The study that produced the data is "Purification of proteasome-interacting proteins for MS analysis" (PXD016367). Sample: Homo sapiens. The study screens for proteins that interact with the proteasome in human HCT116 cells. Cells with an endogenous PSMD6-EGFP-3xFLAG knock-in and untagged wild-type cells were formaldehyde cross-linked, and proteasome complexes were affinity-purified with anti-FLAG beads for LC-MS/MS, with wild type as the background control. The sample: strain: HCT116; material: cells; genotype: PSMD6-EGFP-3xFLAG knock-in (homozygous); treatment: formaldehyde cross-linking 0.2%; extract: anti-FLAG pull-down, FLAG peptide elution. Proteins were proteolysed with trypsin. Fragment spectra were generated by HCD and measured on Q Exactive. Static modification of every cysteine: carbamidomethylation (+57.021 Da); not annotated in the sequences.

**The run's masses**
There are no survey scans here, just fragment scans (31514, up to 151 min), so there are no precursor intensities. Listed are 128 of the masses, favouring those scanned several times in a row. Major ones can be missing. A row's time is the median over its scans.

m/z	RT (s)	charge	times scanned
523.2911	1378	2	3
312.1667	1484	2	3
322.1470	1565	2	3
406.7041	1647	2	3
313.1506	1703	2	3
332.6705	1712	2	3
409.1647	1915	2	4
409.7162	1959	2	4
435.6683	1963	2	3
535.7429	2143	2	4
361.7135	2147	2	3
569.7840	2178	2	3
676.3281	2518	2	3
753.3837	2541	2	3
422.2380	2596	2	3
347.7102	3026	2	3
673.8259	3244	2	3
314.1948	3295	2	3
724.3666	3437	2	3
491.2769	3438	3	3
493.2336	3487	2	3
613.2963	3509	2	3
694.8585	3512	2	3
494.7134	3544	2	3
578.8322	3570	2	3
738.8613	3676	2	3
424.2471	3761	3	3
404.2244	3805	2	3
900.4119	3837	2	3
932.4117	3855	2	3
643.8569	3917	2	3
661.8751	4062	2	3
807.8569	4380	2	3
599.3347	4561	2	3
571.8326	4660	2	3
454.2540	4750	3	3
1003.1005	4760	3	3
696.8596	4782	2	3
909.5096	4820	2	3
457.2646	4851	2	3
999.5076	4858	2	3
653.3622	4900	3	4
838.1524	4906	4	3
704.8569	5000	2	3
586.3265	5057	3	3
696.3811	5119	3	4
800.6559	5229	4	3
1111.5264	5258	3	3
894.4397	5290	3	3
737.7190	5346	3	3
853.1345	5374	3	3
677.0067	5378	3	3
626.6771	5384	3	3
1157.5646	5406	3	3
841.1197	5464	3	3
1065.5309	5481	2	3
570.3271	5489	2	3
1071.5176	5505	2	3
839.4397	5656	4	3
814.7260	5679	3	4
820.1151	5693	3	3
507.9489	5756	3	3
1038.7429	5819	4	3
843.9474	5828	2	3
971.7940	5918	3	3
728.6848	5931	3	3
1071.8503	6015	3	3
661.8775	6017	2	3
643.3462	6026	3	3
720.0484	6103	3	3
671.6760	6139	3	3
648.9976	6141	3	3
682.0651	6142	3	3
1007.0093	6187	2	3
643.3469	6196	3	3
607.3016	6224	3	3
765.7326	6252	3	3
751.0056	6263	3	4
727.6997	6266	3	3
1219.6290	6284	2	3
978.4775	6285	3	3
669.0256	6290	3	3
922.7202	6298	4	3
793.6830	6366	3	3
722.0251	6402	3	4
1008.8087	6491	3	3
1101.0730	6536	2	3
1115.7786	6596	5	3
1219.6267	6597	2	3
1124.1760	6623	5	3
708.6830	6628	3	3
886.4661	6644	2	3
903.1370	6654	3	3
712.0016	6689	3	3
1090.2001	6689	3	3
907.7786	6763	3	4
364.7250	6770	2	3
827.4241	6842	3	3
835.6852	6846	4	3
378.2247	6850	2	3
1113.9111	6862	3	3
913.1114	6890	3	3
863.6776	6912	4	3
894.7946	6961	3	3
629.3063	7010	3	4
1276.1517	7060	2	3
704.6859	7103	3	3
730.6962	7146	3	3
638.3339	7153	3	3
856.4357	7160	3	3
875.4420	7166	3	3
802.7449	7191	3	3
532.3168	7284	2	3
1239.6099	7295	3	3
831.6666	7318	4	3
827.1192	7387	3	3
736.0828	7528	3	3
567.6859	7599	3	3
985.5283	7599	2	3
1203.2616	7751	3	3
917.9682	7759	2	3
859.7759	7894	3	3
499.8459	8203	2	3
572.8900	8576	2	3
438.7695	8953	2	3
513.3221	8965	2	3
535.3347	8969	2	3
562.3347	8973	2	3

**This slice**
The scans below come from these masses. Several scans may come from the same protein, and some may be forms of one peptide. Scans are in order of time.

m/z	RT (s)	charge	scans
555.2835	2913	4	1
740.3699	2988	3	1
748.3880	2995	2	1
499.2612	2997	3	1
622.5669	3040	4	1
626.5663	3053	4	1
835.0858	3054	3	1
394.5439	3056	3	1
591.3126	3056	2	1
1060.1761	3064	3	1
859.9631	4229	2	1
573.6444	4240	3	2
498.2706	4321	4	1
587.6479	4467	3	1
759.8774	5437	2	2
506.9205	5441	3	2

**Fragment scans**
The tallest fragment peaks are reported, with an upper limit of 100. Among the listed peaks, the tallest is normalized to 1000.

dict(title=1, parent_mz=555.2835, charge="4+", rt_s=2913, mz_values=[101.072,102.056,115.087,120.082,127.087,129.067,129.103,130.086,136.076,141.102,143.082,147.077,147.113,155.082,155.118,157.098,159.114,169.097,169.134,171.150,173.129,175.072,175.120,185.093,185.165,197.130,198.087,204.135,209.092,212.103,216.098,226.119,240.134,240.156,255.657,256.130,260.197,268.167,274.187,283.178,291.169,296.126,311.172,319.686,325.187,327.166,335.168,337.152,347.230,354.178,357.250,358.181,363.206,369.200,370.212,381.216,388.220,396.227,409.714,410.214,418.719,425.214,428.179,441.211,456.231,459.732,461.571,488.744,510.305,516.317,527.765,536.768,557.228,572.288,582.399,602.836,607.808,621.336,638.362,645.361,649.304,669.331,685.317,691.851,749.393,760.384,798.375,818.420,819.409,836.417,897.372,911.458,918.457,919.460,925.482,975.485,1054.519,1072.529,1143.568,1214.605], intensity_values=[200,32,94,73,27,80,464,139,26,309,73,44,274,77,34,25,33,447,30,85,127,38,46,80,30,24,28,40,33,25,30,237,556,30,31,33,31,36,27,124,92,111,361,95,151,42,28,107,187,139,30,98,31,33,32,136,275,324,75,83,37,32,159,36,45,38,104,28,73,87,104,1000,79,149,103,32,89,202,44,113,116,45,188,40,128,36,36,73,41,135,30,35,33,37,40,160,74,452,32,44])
Ion assignments: 147.113 [y1 +K], 204.135 [y2 +G], 291.169 [y3 +S], 388.220 [y4 +P], 516.317 [y5 +K], 645.361 [y6 +E], 760.384 [y7 +D], 918.457 [y9 +GT], 459.732 [y9²⁺], 975.485 [y10 +G], 1072.529 [y11 +P], 536.768 [y11²⁺], 358.181 [y11³⁺], 1143.568 [y12 +A], 572.288 [y12²⁺], 1214.605 [y13 +A], 607.808 [y13²⁺], 691.851 [y15²⁺ +PA], 461.571 [y15³⁺], 169.097 [b2 +AP], 268.167 [b3 +V], 396.227 [b4 +Q], 621.336 [b6 +PQ], 749.393 [b7 +Q], 129.103 [y1-H2O], 130.086 [y1-NH3], 370.212 [y4-H2O], 1054.519 [y11-H2O], 527.765 [y11-H2O²⁺], 818.420 [b8-H2O], 819.409 [b8-NH3], 141.102 [a2], 115.087 [int(AA-CO)], 127.087 [int(PG-CO)], 143.082 [int(AA)], 155.082 [int(PG)], 157.098 [int(SP-CO)], 169.134 [int(PV-CO)], 185.093 [int(SP)], 197.130 [int(PV)], 198.087 [int(QS-H2O)], 212.103 [int(PGG)], 216.098 [int(QS)], 226.119 [int(QP)], 240.134 [int(PAA)], 256.130 [int(SPA)], 311.172 [int(PAAA)], 325.187 [int(PVQ)], 327.166 [int(SPAA)], 354.178 [int(QPQ)], 428.179 [int(PGGTD)], 441.211 [int(PQQS)], 101.072 [imm Q], 102.056 [imm E], 919.460 [y9 isotope]
Rank 1: APVQPQQSPAAAPGGTDEKPSGK
How sure: 99%
Other possibilities: nothing close
Source protein: 26S proteasome non-ATPase regulatory subunit 2 (PSMD2, Q13200)

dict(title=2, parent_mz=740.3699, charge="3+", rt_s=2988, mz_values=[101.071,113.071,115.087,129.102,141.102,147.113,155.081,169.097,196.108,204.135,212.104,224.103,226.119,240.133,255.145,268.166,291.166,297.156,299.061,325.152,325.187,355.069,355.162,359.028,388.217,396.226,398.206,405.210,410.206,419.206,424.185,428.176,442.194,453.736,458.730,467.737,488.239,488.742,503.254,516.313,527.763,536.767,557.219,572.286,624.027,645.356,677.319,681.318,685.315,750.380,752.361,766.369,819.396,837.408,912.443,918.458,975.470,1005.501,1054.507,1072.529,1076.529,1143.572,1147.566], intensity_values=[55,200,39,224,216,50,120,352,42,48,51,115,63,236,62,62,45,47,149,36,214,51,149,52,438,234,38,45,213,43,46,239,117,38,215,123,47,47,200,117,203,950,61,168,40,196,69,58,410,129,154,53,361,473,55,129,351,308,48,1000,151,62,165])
Ion assignments: 147.113 [y1 +K], 204.135 [y2 +G], 291.166 [y3 +S], 388.217 [y4 +P], 516.313 [y5 +K], 645.356 [y6 +E], 918.458 [y9 +GTD], 975.470 [y10 +G], 488.239 [y10²⁺], 1072.529 [y11 +P], 536.767 [y11²⁺], 1143.572 [y12 +A], 572.286 [y12²⁺], 912.443 [y19²⁺], 169.097 [b2 +AP], 268.166 [b3 +V], 396.226 [b4 +Q], 750.380 [b7 +PQ(deam)Q], 837.408 [b8 +S], 1005.501 [b10 +PA], 1076.529 [b11 +A], 1147.566 [b12 +A], 129.102 [y1-H2O], 1054.507 [y11-H2O], 527.763 [y11-H2O²⁺], 819.396 [b8-H2O], 141.102 [a2], 155.081 [int(PG)], 212.104 [int(PGG)], 226.119 [int(QP)], 240.133 [int(PAA)], 297.156 [int(AAPG)], 325.187 [int(PVQ)], 355.162 [int(QPQ(deam))], 428.176 [int(PGGTD)], 442.194 [int(PQ(deam)QS)], 557.219 [int(PGGTDE)], 101.071 [imm Q], 488.742 [y10²⁺ isotope]
Rank 1: APVQPQ(deam)QSPAAAPGGTDEKPSGK
How sure: 45%
Other possibilities: APVQPQQ(deam)SPAAAPGGTDEKPSGK [40%]; PAVQPQ(deam)QSPAAAPGGTDEKPSGK [10%]
Source protein: 26S proteasome non-ATPase regulatory subunit 2 (PSMD2, Q13200)

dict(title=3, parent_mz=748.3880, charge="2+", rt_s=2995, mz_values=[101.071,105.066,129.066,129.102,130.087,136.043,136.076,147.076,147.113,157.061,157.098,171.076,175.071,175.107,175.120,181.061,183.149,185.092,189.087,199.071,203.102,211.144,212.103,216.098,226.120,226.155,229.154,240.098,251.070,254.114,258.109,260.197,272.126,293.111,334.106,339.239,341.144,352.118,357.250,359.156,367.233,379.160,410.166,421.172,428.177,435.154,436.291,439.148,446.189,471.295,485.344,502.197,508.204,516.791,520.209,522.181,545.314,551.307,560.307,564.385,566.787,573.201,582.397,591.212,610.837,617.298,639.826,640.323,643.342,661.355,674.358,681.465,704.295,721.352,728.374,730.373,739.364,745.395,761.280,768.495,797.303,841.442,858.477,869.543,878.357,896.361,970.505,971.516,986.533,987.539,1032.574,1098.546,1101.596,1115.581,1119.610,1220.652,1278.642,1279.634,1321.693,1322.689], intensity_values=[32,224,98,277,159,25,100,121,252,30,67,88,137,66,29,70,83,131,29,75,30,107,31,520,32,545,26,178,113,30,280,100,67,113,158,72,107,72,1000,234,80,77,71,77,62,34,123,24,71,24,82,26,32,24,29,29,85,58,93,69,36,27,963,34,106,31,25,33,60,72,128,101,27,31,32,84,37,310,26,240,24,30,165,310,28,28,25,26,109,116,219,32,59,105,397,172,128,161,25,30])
Ion assignments: 147.113 [y1 +K], 260.197 [y2 +L], 357.250 [y3 +P], 485.344 [y4 +K], 582.397 [y5 +P], 681.465 [y6 +V], 768.495 [y7 +S], 869.543 [y8 +T], 1032.574 [y9 +M(diox)], 516.791 [y9²⁺], 1119.610 [y10 +S], 560.307 [y10²⁺], 1220.652 [y11 +T], 610.837 [y11²⁺], 1321.693 [y12 +T], 661.355 [y12²⁺], 175.071 [b2 +SS], 129.102 [y1-H2O], 130.087 [y1-NH3], 339.239 [y3-H2O], 1101.596 [y10-H2O], 551.307 [y10-H2O²⁺], 157.061 [b2-H2O], 258.109 [b3-H2O], 359.156 [b4-H2O], 446.189 [b5-H2O], 797.303 [b8-H2O], 896.361 [b9-H2O], 147.076 [a2], 171.076 [int(ST-H2O)], 175.107 [int(TT-CO)], 183.149 [int(PL-CO)], 185.092 [int(TT-H2O)], 189.087 [int(ST)], 203.102 [int(TT)], 211.144 [int(PL)], 226.155 [int(PK)], 251.070 [int(SM(diox))], 334.106 [int(TSM(diox)-H2O)], 352.118 [int(TSM(diox))], 436.291 [int(PKPL)], 439.148 [int(SM(diox)TS)], 1322.689 [y12 isotope]
Rank 1: SSTTSM(diox)TSVPKPLK
How sure: 90%
Other possibilities: nothing close
Source protein: 26S proteasome non-ATPase regulatory subunit 2 (PSMD2, Q13200)

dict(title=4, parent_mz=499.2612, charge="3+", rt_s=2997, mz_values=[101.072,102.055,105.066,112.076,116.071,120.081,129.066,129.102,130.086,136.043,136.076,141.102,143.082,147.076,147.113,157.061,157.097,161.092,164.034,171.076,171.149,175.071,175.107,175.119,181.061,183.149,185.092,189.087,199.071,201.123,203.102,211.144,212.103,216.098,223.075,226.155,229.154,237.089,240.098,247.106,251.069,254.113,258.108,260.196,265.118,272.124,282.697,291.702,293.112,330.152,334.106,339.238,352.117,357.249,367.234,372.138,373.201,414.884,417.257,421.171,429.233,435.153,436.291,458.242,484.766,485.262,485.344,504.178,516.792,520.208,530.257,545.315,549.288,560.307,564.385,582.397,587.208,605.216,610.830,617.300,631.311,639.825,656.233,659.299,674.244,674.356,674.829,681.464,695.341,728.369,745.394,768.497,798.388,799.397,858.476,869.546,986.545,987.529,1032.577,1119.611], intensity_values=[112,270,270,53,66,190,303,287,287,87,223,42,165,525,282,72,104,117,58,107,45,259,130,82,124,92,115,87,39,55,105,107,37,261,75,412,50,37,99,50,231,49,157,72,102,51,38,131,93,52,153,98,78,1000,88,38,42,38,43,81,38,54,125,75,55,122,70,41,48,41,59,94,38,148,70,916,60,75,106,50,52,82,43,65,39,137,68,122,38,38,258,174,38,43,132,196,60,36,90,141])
The same neutral mass as scan 3, in a different charge state and at about the same time. Recurring here: scan 3's y6, y7, y8, y9, y9²⁺, y10, y10²⁺ and y11²⁺.
Ion assignments: 147.113 [y1 +K], 260.196 [y2 +L], 357.249 [y3 +P], 485.344 [y4 +K], 582.397 [y5 +P], 291.702 [y5²⁺], 681.464 [y6 +V], 768.497 [y7 +S], 869.546 [y8 +T], 1032.577 [y9 +M(diox)], 516.792 [y9²⁺], 1119.611 [y10 +S], 560.307 [y10²⁺], 610.830 [y11²⁺ +T], 175.071 [b2 +SS], 129.102 [y1-H2O], 130.086 [y1-NH3], 339.238 [y3-H2O], 157.061 [b2-H2O], 258.108 [b3-H2O], 147.076 [a2], 334.106 [int(TSM(diox)-H2O)], 352.117 [int(TSM(diox))], 436.291 [int(PKPL)]
Rank 1: SSTTSM(diox)TSVPKPLK
How sure: 90%
Other possibilities: nothing close
Source protein: 26S proteasome non-ATPase regulatory subunit 2 (PSMD2, Q13200)

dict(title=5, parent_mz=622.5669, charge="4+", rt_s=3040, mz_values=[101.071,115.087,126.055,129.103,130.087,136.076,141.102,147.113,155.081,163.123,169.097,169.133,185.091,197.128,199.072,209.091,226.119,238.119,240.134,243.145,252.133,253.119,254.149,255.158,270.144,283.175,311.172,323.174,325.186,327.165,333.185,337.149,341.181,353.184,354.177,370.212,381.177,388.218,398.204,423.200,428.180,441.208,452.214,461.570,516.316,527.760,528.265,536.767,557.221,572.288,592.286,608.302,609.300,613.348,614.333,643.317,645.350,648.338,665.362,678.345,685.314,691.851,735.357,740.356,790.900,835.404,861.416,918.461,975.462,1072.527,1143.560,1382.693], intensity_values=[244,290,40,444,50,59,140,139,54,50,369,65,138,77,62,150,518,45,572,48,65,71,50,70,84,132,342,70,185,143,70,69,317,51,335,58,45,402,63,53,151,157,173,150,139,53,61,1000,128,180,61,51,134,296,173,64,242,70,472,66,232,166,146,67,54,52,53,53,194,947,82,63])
Relative to scan 1, this peptide measures about 269.13 Da heavier. Shared peaks include scan 1's y6, y9, y11, y11²⁺, y12, y12²⁺, y15²⁺ and y15³⁺. Moved by the same mass: that scan's b4 to 665.362 (b6 here).
Ion assignments: 147.113 [y1 +K], 388.218 [y4 +PSG], 516.316 [y5 +K], 645.350 [y6 +E], 861.416 [y8 +TD], 918.461 [y9 +G], 975.462 [y10 +G], 1072.527 [y11 +P], 536.767 [y11²⁺], 1143.560 [y12 +A], 572.288 [y12²⁺], 643.317 [y14²⁺ +AA], 1382.693 [y15 +P], 691.851 [y15²⁺], 461.570 [y15³⁺], 735.357 [y16²⁺ +S], 608.302 [y19³⁺ +PQQ], 270.144 [b2 +(+26)-DK], 341.181 [b3 +A], 665.362 [b6 +PVQ], 333.185 [b6²⁺], 129.103 [y1-H2O], 130.087 [y1-NH3], 370.212 [y4-H2O], 527.760 [y11-H2O²⁺], 252.133 [b2-H2O], 253.119 [b2-NH3], 323.174 [b3-H2O], 648.338 [b6-NH3], 141.102 [int(AP-CO)], 155.081 [int(PG)], 169.097 [int(AP)], 169.133 [int(PV-CO)], 185.091 [int(SP)], 197.128 [int(PV)], 226.119 [int(QP)], 240.134 [int(PAA)], 311.172 [int(PAAA)], 325.186 [int(PVQ)], 327.165 [int(SPAA)], 354.177 [int(QPQ)], 428.180 [int(PGGTD)], 441.208 [int(PQQS)], 557.221 [int(PGGTDE)], 609.300 [int(PQQSPA)], 101.071 [imm Q], 528.265 [y11-H2O²⁺ isotope]
Rank 1: (+26)-DKAPVQPQQSPAAAPGGTDEKPSGK
How sure: 85%
Other possibilities: nothing close
Source protein: 26S proteasome non-ATPase regulatory subunit 2 (PSMD2, Q13200)

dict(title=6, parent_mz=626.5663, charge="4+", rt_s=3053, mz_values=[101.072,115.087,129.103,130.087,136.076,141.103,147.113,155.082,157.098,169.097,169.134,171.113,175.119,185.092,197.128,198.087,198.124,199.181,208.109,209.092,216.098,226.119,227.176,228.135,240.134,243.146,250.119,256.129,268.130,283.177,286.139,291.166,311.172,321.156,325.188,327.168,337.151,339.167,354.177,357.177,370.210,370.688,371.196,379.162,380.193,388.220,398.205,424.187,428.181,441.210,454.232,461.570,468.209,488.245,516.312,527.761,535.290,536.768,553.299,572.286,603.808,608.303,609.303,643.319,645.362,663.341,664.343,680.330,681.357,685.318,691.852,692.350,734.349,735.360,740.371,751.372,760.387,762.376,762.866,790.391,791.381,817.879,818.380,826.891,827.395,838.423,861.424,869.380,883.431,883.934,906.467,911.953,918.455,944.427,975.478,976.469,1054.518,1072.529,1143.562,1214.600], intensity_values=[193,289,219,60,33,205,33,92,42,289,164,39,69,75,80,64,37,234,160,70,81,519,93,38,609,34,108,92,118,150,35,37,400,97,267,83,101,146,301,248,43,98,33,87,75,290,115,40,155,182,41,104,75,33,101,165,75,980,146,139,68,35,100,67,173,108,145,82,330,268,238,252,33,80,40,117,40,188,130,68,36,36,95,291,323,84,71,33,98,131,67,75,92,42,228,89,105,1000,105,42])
Relative to scan 5, the neutral mass is about 16.00 Da heavier. Recurring here: that scan's y11²⁺, y12, y12²⁺, y14²⁺, y15²⁺, y15³⁺, y16²⁺ and y19³⁺. Moved by the same mass: scan 5's b2 to 286.139, b3 to 357.177, b6 to 681.357.
Ion assignments: 147.113 [y1 +K], 291.166 [y3 +SG], 388.220 [y4 +P], 516.312 [y5 +K], 645.362 [y6 +E], 760.387 [y7 +D], 861.424 [y8 +T], 918.455 [y9 +G], 975.478 [y10 +G], 488.245 [y10²⁺], 1072.529 [y11 +P], 536.768 [y11²⁺], 1143.562 [y12 +A], 572.286 [y12²⁺], 1214.600 [y13 +A], 643.319 [y14²⁺ +A], 691.852 [y15²⁺ +P], 461.570 [y15³⁺], 735.360 [y16²⁺ +S], 911.953 [y19²⁺ +PQQ], 608.303 [y19³⁺], 286.139 [b2 +(ac)-DK], 357.177 [b3 +A], 454.232 [b4 +P], 553.299 [b5 +V], 681.357 [b6 +Q], 906.467 [b8 +PQ], 129.103 [y1-H2O], 130.087 [y1-NH3], 370.210 [y4-H2O], 371.196 [y4-NH3], 1054.518 [y11-H2O], 527.761 [y11-H2O²⁺], 790.391 [y17-H2O²⁺], 268.130 [b2-H2O], 339.167 [b3-H2O], 535.290 [b5-H2O], 663.341 [b6-H2O], 198.087 [int(GGT-H2O)], 216.098 [int(GGT)], 226.119 [int(APG)], 240.134 [int(PAA)], 256.129 [int(SPA)], 311.172 [int(PAAA)], 325.188 [int(PVQ)], 327.168 [int(SPAA)], 354.177 [int(QPQ)], 428.181 [int(PGGTD)], 441.210 [int(PQQS)], 609.303 [int(PQQSPA)], 101.072 [imm Q], 692.350 [y15²⁺ isotope]
Rank 1: (ac)-DKAPVQPQQSPAAAPGGTDEKPSGK
How sure: 85%
Other possibilities: nothing close
Source protein: 26S proteasome non-ATPase regulatory subunit 2 (PSMD2, Q13200)

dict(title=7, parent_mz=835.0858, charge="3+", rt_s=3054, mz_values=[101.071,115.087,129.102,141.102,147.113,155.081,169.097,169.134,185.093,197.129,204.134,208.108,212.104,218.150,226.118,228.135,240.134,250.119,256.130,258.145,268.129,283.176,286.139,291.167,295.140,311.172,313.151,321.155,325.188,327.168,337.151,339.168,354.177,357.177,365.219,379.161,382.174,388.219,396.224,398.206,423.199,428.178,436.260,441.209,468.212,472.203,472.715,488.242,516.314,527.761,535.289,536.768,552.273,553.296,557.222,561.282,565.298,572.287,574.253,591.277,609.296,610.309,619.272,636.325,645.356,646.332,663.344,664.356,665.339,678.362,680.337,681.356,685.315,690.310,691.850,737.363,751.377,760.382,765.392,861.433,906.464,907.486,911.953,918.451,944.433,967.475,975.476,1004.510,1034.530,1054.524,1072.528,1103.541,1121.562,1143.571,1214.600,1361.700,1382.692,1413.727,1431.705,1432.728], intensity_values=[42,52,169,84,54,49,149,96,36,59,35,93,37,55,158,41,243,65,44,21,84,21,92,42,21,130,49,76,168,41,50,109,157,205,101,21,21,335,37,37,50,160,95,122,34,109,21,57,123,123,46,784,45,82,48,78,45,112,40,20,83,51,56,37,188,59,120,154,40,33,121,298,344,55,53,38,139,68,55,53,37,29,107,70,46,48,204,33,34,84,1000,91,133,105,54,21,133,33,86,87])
Same neutral mass as scan 6, at another charge and at about the same time. Recurring here: that scan's y10²⁺, y11, y11²⁺, y12, y12²⁺, y13, y15²⁺ and y19²⁺.
Ion assignments: 147.113 [y1 +K], 204.134 [y2 +G], 291.167 [y3 +S], 388.219 [y4 +P], 516.314 [y5 +K], 645.356 [y6 +E], 760.382 [y7 +D], 861.433 [y8 +T], 918.451 [y9 +G], 975.476 [y10 +G], 488.242 [y10²⁺], 1072.528 [y11 +P], 536.768 [y11²⁺], 1143.571 [y12 +A], 572.287 [y12²⁺], 1214.600 [y13 +A], 1382.692 [y15 +PA], 691.850 [y15²⁺], 911.953 [y19²⁺], 286.139 [b2 +(ac)-DK], 357.177 [b3 +A], 553.296 [b5 +PV], 681.356 [b6 +Q], 906.464 [b8 +PQ], 1034.530 [b9 +Q], 1121.562 [b10 +S], 561.282 [b10²⁺], 1431.705 [b14], 129.102 [y1-H2O], 1054.524 [y11-H2O], 527.761 [y11-H2O²⁺], 967.475 [y20-NH3²⁺], 268.129 [b2-H2O], 339.168 [b3-H2O], 535.289 [b5-H2O], 663.344 [b6-H2O], 1103.541 [b10-H2O], 552.273 [b10-H2O²⁺], 636.325 [b12-H2O²⁺], 1413.727 [b14-H2O], 258.145 [a2], 141.102 [int(AP-CO)], 155.081 [int(PG)], 169.097 [int(AP)], 169.134 [int(PV-CO)], 185.093 [int(SP)], 197.129 [int(PV)], 212.104 [int(PGG)], 226.118 [int(QP)], 228.135 [int(VQ)], 240.134 [int(PAA)], 256.130 [int(SPA)], 295.140 [int(QSP-H2O)], 311.172 [int(PAAA)], 313.151 [int(QSP)], 325.188 [int(PVQ)], 327.168 [int(SPAA)], 354.177 [int(QPQ)], 396.224 [int(APVQ)], 428.178 [int(PGGTD)], 441.209 [int(PQQS)], 557.222 [int(PGGTDE)], 609.296 [int(PQQSPA)], 678.362 [int(PVQPQQ)], 101.071 [imm Q]
Rank 1: (ac)-DKAPVQPQQSPAAAPGGTDEKPSGK
How sure: 90%
Other possibilities: nothing close
Source protein: 26S proteasome non-ATPase regulatory subunit 2 (PSMD2, Q13200)

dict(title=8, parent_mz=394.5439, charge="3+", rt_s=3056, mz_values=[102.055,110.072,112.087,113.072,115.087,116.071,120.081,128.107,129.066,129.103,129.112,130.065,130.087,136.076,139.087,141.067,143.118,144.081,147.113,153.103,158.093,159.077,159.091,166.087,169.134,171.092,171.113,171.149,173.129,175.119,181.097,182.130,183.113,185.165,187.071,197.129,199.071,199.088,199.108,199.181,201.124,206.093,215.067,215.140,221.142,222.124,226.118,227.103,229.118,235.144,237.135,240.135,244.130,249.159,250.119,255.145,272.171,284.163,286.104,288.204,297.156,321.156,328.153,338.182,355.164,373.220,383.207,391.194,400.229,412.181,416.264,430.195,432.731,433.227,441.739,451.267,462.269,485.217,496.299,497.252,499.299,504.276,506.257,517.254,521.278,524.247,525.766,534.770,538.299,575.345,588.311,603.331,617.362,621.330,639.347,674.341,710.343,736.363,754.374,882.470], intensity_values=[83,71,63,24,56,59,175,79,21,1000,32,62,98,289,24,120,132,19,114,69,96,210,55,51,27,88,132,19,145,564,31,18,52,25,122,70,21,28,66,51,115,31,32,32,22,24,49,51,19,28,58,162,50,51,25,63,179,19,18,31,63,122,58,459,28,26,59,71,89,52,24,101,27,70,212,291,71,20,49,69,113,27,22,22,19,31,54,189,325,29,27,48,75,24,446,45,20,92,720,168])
Ion assignments: 175.119 [y1 +R], 338.182 [y2 +Y], 451.267 [y3 +L], 538.299 [y4 +S], 639.347 [y5 +T], 754.374 [y6 +D], 882.470 [y7 +K], 441.739 [y7²⁺], 506.257 [y8²⁺ +E], 534.770 [y9²⁺ +G], 171.113 [b2 +LG], 158.093 [y1-NH3], 321.156 [y2-NH3], 521.278 [y4-NH3], 736.363 [y6-H2O], 432.731 [y7-H2O²⁺], 433.227 [y7-NH3²⁺], 497.252 [y8-H2O²⁺], 525.766 [y9-H2O²⁺], 153.103 [b2-H2O], 143.118 [a2], 159.077 [int(GE-CO)], 173.129 [int(SL-CO)], 183.113 [int(SL-H2O)], 187.071 [int(GE)], 201.124 [int(SL)], 244.130 [int(KD)], 430.195 [int(GEKD)], 102.055 [imm E], 112.087 [imm R-NH3], 129.112 [imm R], 136.076 [imm Y]
Rank 1: LGEKDTSLYR
How sure: 99%
Other possibilities: nothing close
Source protein: 26S proteasome non-ATPase regulatory subunit 2 (PSMD2, Q13200)

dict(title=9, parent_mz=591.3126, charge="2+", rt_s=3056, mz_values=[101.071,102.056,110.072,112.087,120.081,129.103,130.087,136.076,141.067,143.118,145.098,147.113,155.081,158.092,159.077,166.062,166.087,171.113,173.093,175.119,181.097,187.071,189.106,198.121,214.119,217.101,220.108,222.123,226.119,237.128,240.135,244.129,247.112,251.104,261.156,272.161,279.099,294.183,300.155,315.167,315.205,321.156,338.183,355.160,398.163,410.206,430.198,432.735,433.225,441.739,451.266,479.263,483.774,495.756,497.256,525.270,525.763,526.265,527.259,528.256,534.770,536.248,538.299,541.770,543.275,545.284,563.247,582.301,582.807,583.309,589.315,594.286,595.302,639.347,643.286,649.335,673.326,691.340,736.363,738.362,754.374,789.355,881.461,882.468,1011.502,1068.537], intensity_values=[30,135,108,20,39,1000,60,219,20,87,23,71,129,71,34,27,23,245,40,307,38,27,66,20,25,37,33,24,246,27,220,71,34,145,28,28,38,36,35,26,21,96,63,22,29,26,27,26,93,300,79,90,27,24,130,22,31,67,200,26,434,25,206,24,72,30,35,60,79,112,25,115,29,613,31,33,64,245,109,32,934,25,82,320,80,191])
The same neutral mass as scan 8, at another charge and at about the same time. The peaks in common include that scan's y2, y3, y4, y5, y6, y7, y7²⁺ and y9²⁺.
Ion assignments: 175.119 [y1 +R], 338.183 [y2 +Y], 451.266 [y3 +L], 538.299 [y4 +S], 639.347 [y5 +T], 754.374 [y6 +D], 882.468 [y7 +K], 441.739 [y7²⁺], 1011.502 [y8 +E], 1068.537 [y9 +G], 534.770 [y9²⁺], 171.113 [b2 +LG], 300.155 [b3 +E], 543.275 [b5 +KD], 158.092 [y1-NH3], 321.156 [y2-NH3], 736.363 [y6-H2O], 432.735 [y7-H2O²⁺], 433.225 [y7-NH3²⁺], 497.256 [y8-H2O²⁺], 525.763 [y9-H2O²⁺], 525.270 [b5-H2O], 143.118 [a2], 272.161 [a3], 582.301 [precursor-H2O²⁺], 159.077 [int(GE-CO)], 187.071 [int(GE)], 244.129 [int(KD)], 315.167 [int(GEK)], 102.056 [imm E], 112.087 [imm R-NH3], 136.076 [imm Y], 582.807 [precursor-H2O²⁺ isotope], 583.309 [precursor-H2O²⁺ 2nd isotope]
Rank 1: LGEKDTSLYR
How sure: 99%
Other possibilities: nothing close
Source protein: 26S proteasome non-ATPase regulatory subunit 2 (PSMD2, Q13200)

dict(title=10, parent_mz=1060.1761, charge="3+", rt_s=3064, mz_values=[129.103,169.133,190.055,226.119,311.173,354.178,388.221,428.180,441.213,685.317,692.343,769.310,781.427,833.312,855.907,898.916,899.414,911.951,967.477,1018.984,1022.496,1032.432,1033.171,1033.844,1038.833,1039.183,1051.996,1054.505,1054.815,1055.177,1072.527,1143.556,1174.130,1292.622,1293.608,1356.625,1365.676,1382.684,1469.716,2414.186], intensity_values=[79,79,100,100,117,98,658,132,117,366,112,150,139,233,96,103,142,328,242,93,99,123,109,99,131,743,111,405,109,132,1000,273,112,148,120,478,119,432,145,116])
Relative to scan 6, this peptide measures about 675.27 Da heavier. The peaks in common include scan 6's y4, y11, y12 and y19²⁺. Shifted by that mass: scan 6's b3 to 1032.432 (b9 here), b6 to 1356.625 (b12 here).
Ion assignments: 388.221 [y4], 1072.527 [y11], 1143.556 [y12 +A], 1382.684 [y15 +PAA], 1469.716 [y16 +S], 911.951 [y19²⁺ +PQQ], 190.055 [b1 +(ac)-M(ox)], 833.312 [b7], 1032.432 [b9 +KA], 1356.625 [b12 +PVQ], 898.916 [b16²⁺], 129.103 [y1-H2O], 1365.676 [y15-NH3], 967.477 [y20-NH3²⁺], 769.310 [b7-CH4SO], 1292.622 [b12-CH4SO], 1054.505 [precursor-NH3³⁺], 226.119 [int(QP)], 311.173 [int(PAAA)], 354.178 [int(QPQ)], 428.180 [int(PGGTD)], 441.213 [int(PQQS)], 899.414 [b16²⁺ isotope]
Rank 1: (ac)-M(ox)EEGGRDKAPVQPQQSPAAAPGGTDEKPSGK
How sure: 90%
Other possibilities: nothing close
Source protein: 26S proteasome non-ATPase regulatory subunit 2 (PSMD2, Q13200)

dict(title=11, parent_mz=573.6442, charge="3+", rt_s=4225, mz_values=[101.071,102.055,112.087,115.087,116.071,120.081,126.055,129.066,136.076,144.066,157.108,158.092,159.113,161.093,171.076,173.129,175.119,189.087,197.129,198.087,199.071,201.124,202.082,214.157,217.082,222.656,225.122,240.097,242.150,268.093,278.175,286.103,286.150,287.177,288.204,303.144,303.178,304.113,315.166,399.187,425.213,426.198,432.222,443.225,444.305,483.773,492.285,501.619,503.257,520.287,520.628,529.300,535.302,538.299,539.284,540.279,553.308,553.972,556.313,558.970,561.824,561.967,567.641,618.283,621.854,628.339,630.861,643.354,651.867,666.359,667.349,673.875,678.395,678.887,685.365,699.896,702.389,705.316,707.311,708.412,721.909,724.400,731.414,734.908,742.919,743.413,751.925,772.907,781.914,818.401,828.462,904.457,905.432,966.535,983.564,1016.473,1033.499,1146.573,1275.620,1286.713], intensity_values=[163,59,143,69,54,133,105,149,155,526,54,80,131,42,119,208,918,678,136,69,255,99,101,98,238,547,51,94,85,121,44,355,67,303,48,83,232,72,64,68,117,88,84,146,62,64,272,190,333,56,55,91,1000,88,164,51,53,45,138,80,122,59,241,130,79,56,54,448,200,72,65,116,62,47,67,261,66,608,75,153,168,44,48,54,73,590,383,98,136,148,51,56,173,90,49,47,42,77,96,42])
Ion assignments: 175.119 [y1 +R], 444.305 [y3 +LR], 222.656 [y3²⁺], 287.177 [y4²⁺ +E], 702.389 [y5 +E], 983.564 [y8 +PAL], 492.285 [y8²⁺], 651.867 [y10²⁺ +YR], 708.412 [y11²⁺ +L], 751.925 [y12²⁺ +S], 501.619 [y12³⁺], 535.302 [y13³⁺ +T], 217.082 [b2 +DT], 304.113 [b3 +S], 904.457 [b8], 1146.573 [b10 +LE], 1275.620 [b11 +E], 772.907 [b13²⁺ +LR], 157.108 [y1-H2O], 158.092 [y1-NH3], 278.175 [y4-H2O²⁺], 685.365 [y5-NH3], 966.535 [y8-NH3], 483.773 [y8-NH3²⁺], 561.824 [y9-NH3²⁺], 643.354 [y10-NH3²⁺], 699.896 [y11-NH3²⁺], 742.919 [y12-H2O²⁺], 743.413 [y12-NH3²⁺], 199.071 [b2-H2O], 286.103 [b3-H2O], 399.187 [b4-H2O], 189.087 [a2], 567.641 [precursor-H2O³⁺], 173.129 [int(SL-CO)], 201.124 [int(SL)], 520.287 [int(SLYR)], 102.055 [imm E], 112.087 [imm R-NH3], 136.076 [imm Y]
Rank 1: DTSLYRPALEELRR
How sure: 99%
Other possibilities: nothing close
Source protein: 26S proteasome non-ATPase regulatory subunit 2 (PSMD2, Q13200)
Probably co-isolated: QISNLQQSISDAEQR [z=3] - 242.150 [b2], 303.178 [y2], 432.222 [y3], 443.225 [b4], 503.257 [y4], 618.283 [y5], 705.316 [y6], 818.401 [y7], 905.432 [y8]

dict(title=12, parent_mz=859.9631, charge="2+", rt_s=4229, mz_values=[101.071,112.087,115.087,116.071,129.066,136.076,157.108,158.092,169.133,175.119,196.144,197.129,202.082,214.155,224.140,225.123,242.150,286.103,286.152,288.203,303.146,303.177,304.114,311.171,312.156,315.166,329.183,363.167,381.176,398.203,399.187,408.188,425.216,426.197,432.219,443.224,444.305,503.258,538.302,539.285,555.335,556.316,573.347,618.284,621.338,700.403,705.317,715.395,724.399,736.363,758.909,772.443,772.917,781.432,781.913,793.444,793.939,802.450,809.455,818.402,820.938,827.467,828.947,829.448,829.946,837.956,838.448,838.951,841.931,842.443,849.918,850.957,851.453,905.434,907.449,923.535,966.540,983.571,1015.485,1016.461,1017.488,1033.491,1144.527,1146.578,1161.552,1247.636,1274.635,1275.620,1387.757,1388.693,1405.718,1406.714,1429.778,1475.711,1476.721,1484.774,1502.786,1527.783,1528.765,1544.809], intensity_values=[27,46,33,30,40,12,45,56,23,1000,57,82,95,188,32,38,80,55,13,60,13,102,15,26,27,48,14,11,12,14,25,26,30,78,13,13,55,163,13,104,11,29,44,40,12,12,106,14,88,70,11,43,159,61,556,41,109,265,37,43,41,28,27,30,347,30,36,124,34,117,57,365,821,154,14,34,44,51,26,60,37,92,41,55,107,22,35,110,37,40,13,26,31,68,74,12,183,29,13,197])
Same neutral mass as scan 11, in a different charge state and at about the same time. Recurring here: scan 11's b3, b10, b11, y1, y3 and y8.
Ion assignments: 175.119 [y1 +R], 444.305 [y3 +LR], 573.347 [y4 +E], 983.571 [y8], 802.450 [y13²⁺], 304.114 [b3 +DTS], 736.363 [b6 +LYR], 1146.578 [b10], 1275.620 [b11 +E], 1544.809 [b13 +LR], 157.108 [y1-H2O], 158.092 [y1-NH3], 555.335 [y4-H2O], 556.316 [y4-NH3], 966.540 [y8-NH3], 793.444 [y13-H2O²⁺], 793.939 [y13-NH3²⁺], 286.103 [b3-H2O], 399.187 [b4-H2O], 1527.783 [b13-NH3], 1247.636 [a11], 850.957 [precursor-H2O²⁺], 851.453 [precursor-NH3²⁺], 112.087 [imm R-NH3], 136.076 [imm Y]
Rank 1: DTSLYRPALEELRR
How sure: 95%
Other possibilities: nothing close
Source protein: 26S proteasome non-ATPase regulatory subunit 2 (PSMD2, Q13200)
Probably co-isolated: QISNLQQSISDAEQR [z=2] - 242.150 [b2], 303.177 [y2], 329.183 [b3], 432.219 [y3], 443.224 [b4], 503.258 [y4], 618.284 [y5], 705.317 [y6], 818.402 [y7], 905.434 [y8], 1033.491 [y9], 1161.552 [y10], 1274.635 [y11], 1475.711 [y13]

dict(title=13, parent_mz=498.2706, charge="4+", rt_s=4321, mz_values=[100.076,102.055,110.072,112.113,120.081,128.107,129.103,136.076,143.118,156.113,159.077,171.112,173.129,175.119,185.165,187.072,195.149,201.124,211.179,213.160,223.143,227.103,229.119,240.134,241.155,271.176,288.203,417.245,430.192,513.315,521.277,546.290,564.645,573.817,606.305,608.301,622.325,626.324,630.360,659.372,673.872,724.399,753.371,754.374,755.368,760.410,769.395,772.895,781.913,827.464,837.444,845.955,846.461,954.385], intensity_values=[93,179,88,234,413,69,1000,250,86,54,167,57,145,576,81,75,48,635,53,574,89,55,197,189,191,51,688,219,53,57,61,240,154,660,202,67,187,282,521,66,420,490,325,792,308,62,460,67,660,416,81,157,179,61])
Against scan 9, the neutral mass is about 808.44 Da heavier. Recurring here: scan 9's b2 and y1. Shifted by that mass, divided by the ion's charge: scan 9's y7²⁺ to 845.955 (y14²⁺ here).
Ion assignments: 175.119 [y1 +R], 288.203 [y2 +L], 417.245 [y3 +E], 546.290 [y4 +E], 659.372 [y5 +L], 827.464 [y7 +PA], 573.817 [y9²⁺ +YR], 630.360 [y10²⁺ +L], 673.872 [y11²⁺ +S], 724.399 [y12²⁺ +T], 781.913 [y13²⁺ +D], 845.955 [y14²⁺ +K], 626.324 [y16³⁺ +GE], 171.112 [b2 +LG], 271.176 [y2-NH3], 772.895 [y13-H2O²⁺], 837.444 [y14-NH3²⁺], 622.325 [b11-NH3²⁺], 143.118 [a2], 159.077 [int(GE-CO)], 173.129 [int(SL-CO)], 187.072 [int(GE)], 201.124 [int(SL)], 430.192 [int(GEKD)], 102.055 [imm E], 136.076 [imm Y], 846.461 [y14²⁺ isotope]
Rank 1: LGEKDTSLYRPALEELR
How sure: 99%
Other possibilities: nothing close
Source protein: 26S proteasome non-ATPase regulatory subunit 2 (PSMD2, Q13200)

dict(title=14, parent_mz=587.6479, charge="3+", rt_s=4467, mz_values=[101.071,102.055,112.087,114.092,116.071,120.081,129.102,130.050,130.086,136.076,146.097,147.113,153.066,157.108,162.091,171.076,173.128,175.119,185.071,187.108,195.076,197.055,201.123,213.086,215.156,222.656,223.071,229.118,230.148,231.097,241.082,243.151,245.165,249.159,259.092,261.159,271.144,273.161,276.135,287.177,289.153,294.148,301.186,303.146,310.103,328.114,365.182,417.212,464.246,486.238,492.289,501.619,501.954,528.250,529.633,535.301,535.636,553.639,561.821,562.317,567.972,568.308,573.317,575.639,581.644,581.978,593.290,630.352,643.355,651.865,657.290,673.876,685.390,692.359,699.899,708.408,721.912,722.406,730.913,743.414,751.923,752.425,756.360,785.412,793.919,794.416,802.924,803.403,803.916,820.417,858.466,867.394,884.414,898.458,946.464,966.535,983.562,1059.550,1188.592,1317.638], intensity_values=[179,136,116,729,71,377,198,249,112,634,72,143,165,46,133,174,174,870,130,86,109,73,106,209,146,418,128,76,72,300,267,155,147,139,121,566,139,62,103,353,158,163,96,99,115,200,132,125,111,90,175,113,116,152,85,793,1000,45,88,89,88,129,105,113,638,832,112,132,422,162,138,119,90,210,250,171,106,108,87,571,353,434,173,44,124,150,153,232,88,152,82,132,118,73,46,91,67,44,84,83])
Ion assignments: 175.119 [y1 +R], 222.656 [y3²⁺ +LR], 287.177 [y4²⁺ +E], 983.562 [y8], 492.289 [y8²⁺], 651.865 [y10²⁺ +YR], 708.408 [y11²⁺ +L], 751.923 [y12²⁺ +S], 501.619 [y12³⁺], 535.301 [y13³⁺ +T], 259.092 [b2 +(ac)-DT], 946.464 [b8], 1059.550 [b9 +L], 1188.592 [b10 +E], 1317.638 [b11 +E], 793.919 [b13²⁺ +LR], 157.108 [y1-H2O], 966.535 [y8-NH3], 561.821 [y9-NH3²⁺], 643.355 [y10-NH3²⁺], 699.899 [y11-NH3²⁺], 743.414 [y12-NH3²⁺], 241.082 [b2-H2O], 328.114 [b3-H2O], 130.050 [a1], 231.097 [a2], 581.644 [precursor-H2O³⁺], 581.978 [precursor-NH3³⁺], 102.055 [imm E], 112.087 [imm R-NH3], 136.076 [imm Y], 501.954 [y12³⁺ isotope], 535.636 [y13³⁺ isotope], 562.317 [y9-NH3²⁺ isotope], 752.425 [y12²⁺ isotope], 794.416 [b13²⁺ isotope]
Rank 1: (ac)-DTSLYRPALEELRR
How sure: 40%
Other possibilities: nothing close
Source protein: 26S proteasome non-ATPase regulatory subunit 2 (PSMD2, Q13200), if the peptide is right

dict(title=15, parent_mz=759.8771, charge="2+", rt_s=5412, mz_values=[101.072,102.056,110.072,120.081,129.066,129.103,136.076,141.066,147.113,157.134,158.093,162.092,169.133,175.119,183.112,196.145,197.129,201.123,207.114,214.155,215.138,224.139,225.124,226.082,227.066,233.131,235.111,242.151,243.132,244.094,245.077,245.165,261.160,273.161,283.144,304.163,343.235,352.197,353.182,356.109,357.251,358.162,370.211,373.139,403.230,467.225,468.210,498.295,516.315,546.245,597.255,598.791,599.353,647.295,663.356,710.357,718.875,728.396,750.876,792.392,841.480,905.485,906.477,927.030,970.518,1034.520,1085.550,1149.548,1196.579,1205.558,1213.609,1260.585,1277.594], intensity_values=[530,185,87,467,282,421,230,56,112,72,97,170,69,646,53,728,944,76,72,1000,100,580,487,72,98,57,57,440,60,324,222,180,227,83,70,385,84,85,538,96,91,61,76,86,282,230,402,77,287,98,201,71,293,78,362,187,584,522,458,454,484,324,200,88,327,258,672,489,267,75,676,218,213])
Ion assignments: 175.119 [y1 +R], 304.163 [y2 +E], 403.230 [y3 +V], 516.315 [y4 +L], 663.356 [y5 +M(ox)], 792.392 [y6 +E], 905.485 [y7 +L], 1034.520 [y8 +E], 1149.548 [y9 +D], 1277.594 [y10 +Q], 242.151 [b2 +QL], 370.211 [b3 +Q], 158.093 [y1-NH3], 599.353 [y5-CH4SO], 728.396 [y6-CH4SO], 841.480 [y7-CH4SO], 970.518 [y8-CH4SO], 1085.550 [y9-CH4SO], 1213.609 [y10-CH4SO], 1260.585 [y10-NH3], 224.139 [b2-H2O], 225.124 [b2-NH3], 352.197 [b3-H2O], 353.182 [b3-NH3], 467.225 [b4-H2O], 468.210 [b4-NH3], 597.255 [b5-NH3], 101.072 [a1], 214.155 [a2], 750.876 [precursor-H2O²⁺], 215.138 [int(EL-CO)], 227.066 [int(DE-H2O)], 243.132 [int(EL)], 244.094 [int(QD)], 245.077 [int(DE)], 358.162 [int(DEL)], 373.139 [int(QDE)], 102.056 [imm E]
Rank 1: QLQDELEM(ox)LVER
How sure: 99%
Other possibilities: nothing close
Source protein: 26S proteasome non-ATPase regulatory subunit 2 (PSMD2, Q13200)

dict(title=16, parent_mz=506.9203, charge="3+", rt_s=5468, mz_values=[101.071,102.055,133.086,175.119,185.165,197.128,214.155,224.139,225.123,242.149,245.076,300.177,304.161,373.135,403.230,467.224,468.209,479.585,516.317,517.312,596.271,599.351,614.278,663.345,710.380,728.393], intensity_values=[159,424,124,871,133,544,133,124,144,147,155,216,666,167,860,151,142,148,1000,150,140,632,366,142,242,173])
The same neutral mass as scan 15, at another charge. The peaks in common include scan 15's b2, y1, y2, y3, y4 and y5.
Ion assignments: 175.119 [y1 +R], 304.161 [y2 +E], 403.230 [y3 +V], 516.317 [y4 +L], 663.345 [y5 +M(ox)], 242.149 [b2 +QL], 614.278 [b5 +QDE], 599.351 [y5-CH4SO], 728.393 [y6-CH4SO], 224.139 [b2-H2O], 225.123 [b2-NH3], 467.224 [b4-H2O], 468.209 [b4-NH3], 596.271 [b5-H2O], 101.071 [a1], 214.155 [a2], 245.076 [int(DE)], 373.135 [int(QDE)], 102.055 [imm E]
Rank 1: QLQDELEM(ox)LVER
How sure: 99%
Other possibilities: nothing close
Source protein: 26S proteasome non-ATPase regulatory subunit 2 (PSMD2, Q13200)

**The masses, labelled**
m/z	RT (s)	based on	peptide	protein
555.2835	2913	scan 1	APVQPQQSPAAAPGGTDEKPSGK	PSMD2
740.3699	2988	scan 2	APVQPQ(deam)QSPAAAPGGTDEKPSGK (site uncertain)	PSMD2
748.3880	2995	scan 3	SSTTSM(diox)TSVPKPLK	PSMD2
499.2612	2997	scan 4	SSTTSM(diox)TSVPKPLK	PSMD2
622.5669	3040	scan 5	(+26)-DKAPVQPQQSPAAAPGGTDEKPSGK	PSMD2
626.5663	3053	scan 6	(ac)-DKAPVQPQQSPAAAPGGTDEKPSGK	PSMD2
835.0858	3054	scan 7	(ac)-DKAPVQPQQSPAAAPGGTDEKPSGK	PSMD2
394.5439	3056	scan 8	LGEKDTSLYR	PSMD2
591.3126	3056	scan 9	LGEKDTSLYR	PSMD2
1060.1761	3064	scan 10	(ac)-M(ox)EEGGRDKAPVQPQQSPAAAPGGTDEKPSGK	PSMD2
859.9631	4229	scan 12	DTSLYRPALEELRR	PSMD2
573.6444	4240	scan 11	DTSLYRPALEELRR	PSMD2
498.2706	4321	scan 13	LGEKDTSLYRPALEELR	PSMD2
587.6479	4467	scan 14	(ac)-DTSLYRPALEELRR (only a guess)	PSMD2, if the peptide is right
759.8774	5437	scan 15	QLQDELEM(ox)LVER	PSMD2
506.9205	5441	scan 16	QLQDELEM(ox)LVER	PSMD2

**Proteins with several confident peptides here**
- Scans 1, 2, 3, 4, 5, 6, 7, 8, 9, 10, 11, 12, 13, 15 and 16: 8 peptides of 26S proteasome non-ATPase regulatory subunit 2 (PSMD2, Q13200). These scans cover residues 1-31, 51-80 and 84-97 of its 908 residues. Scan 14 may belong here too.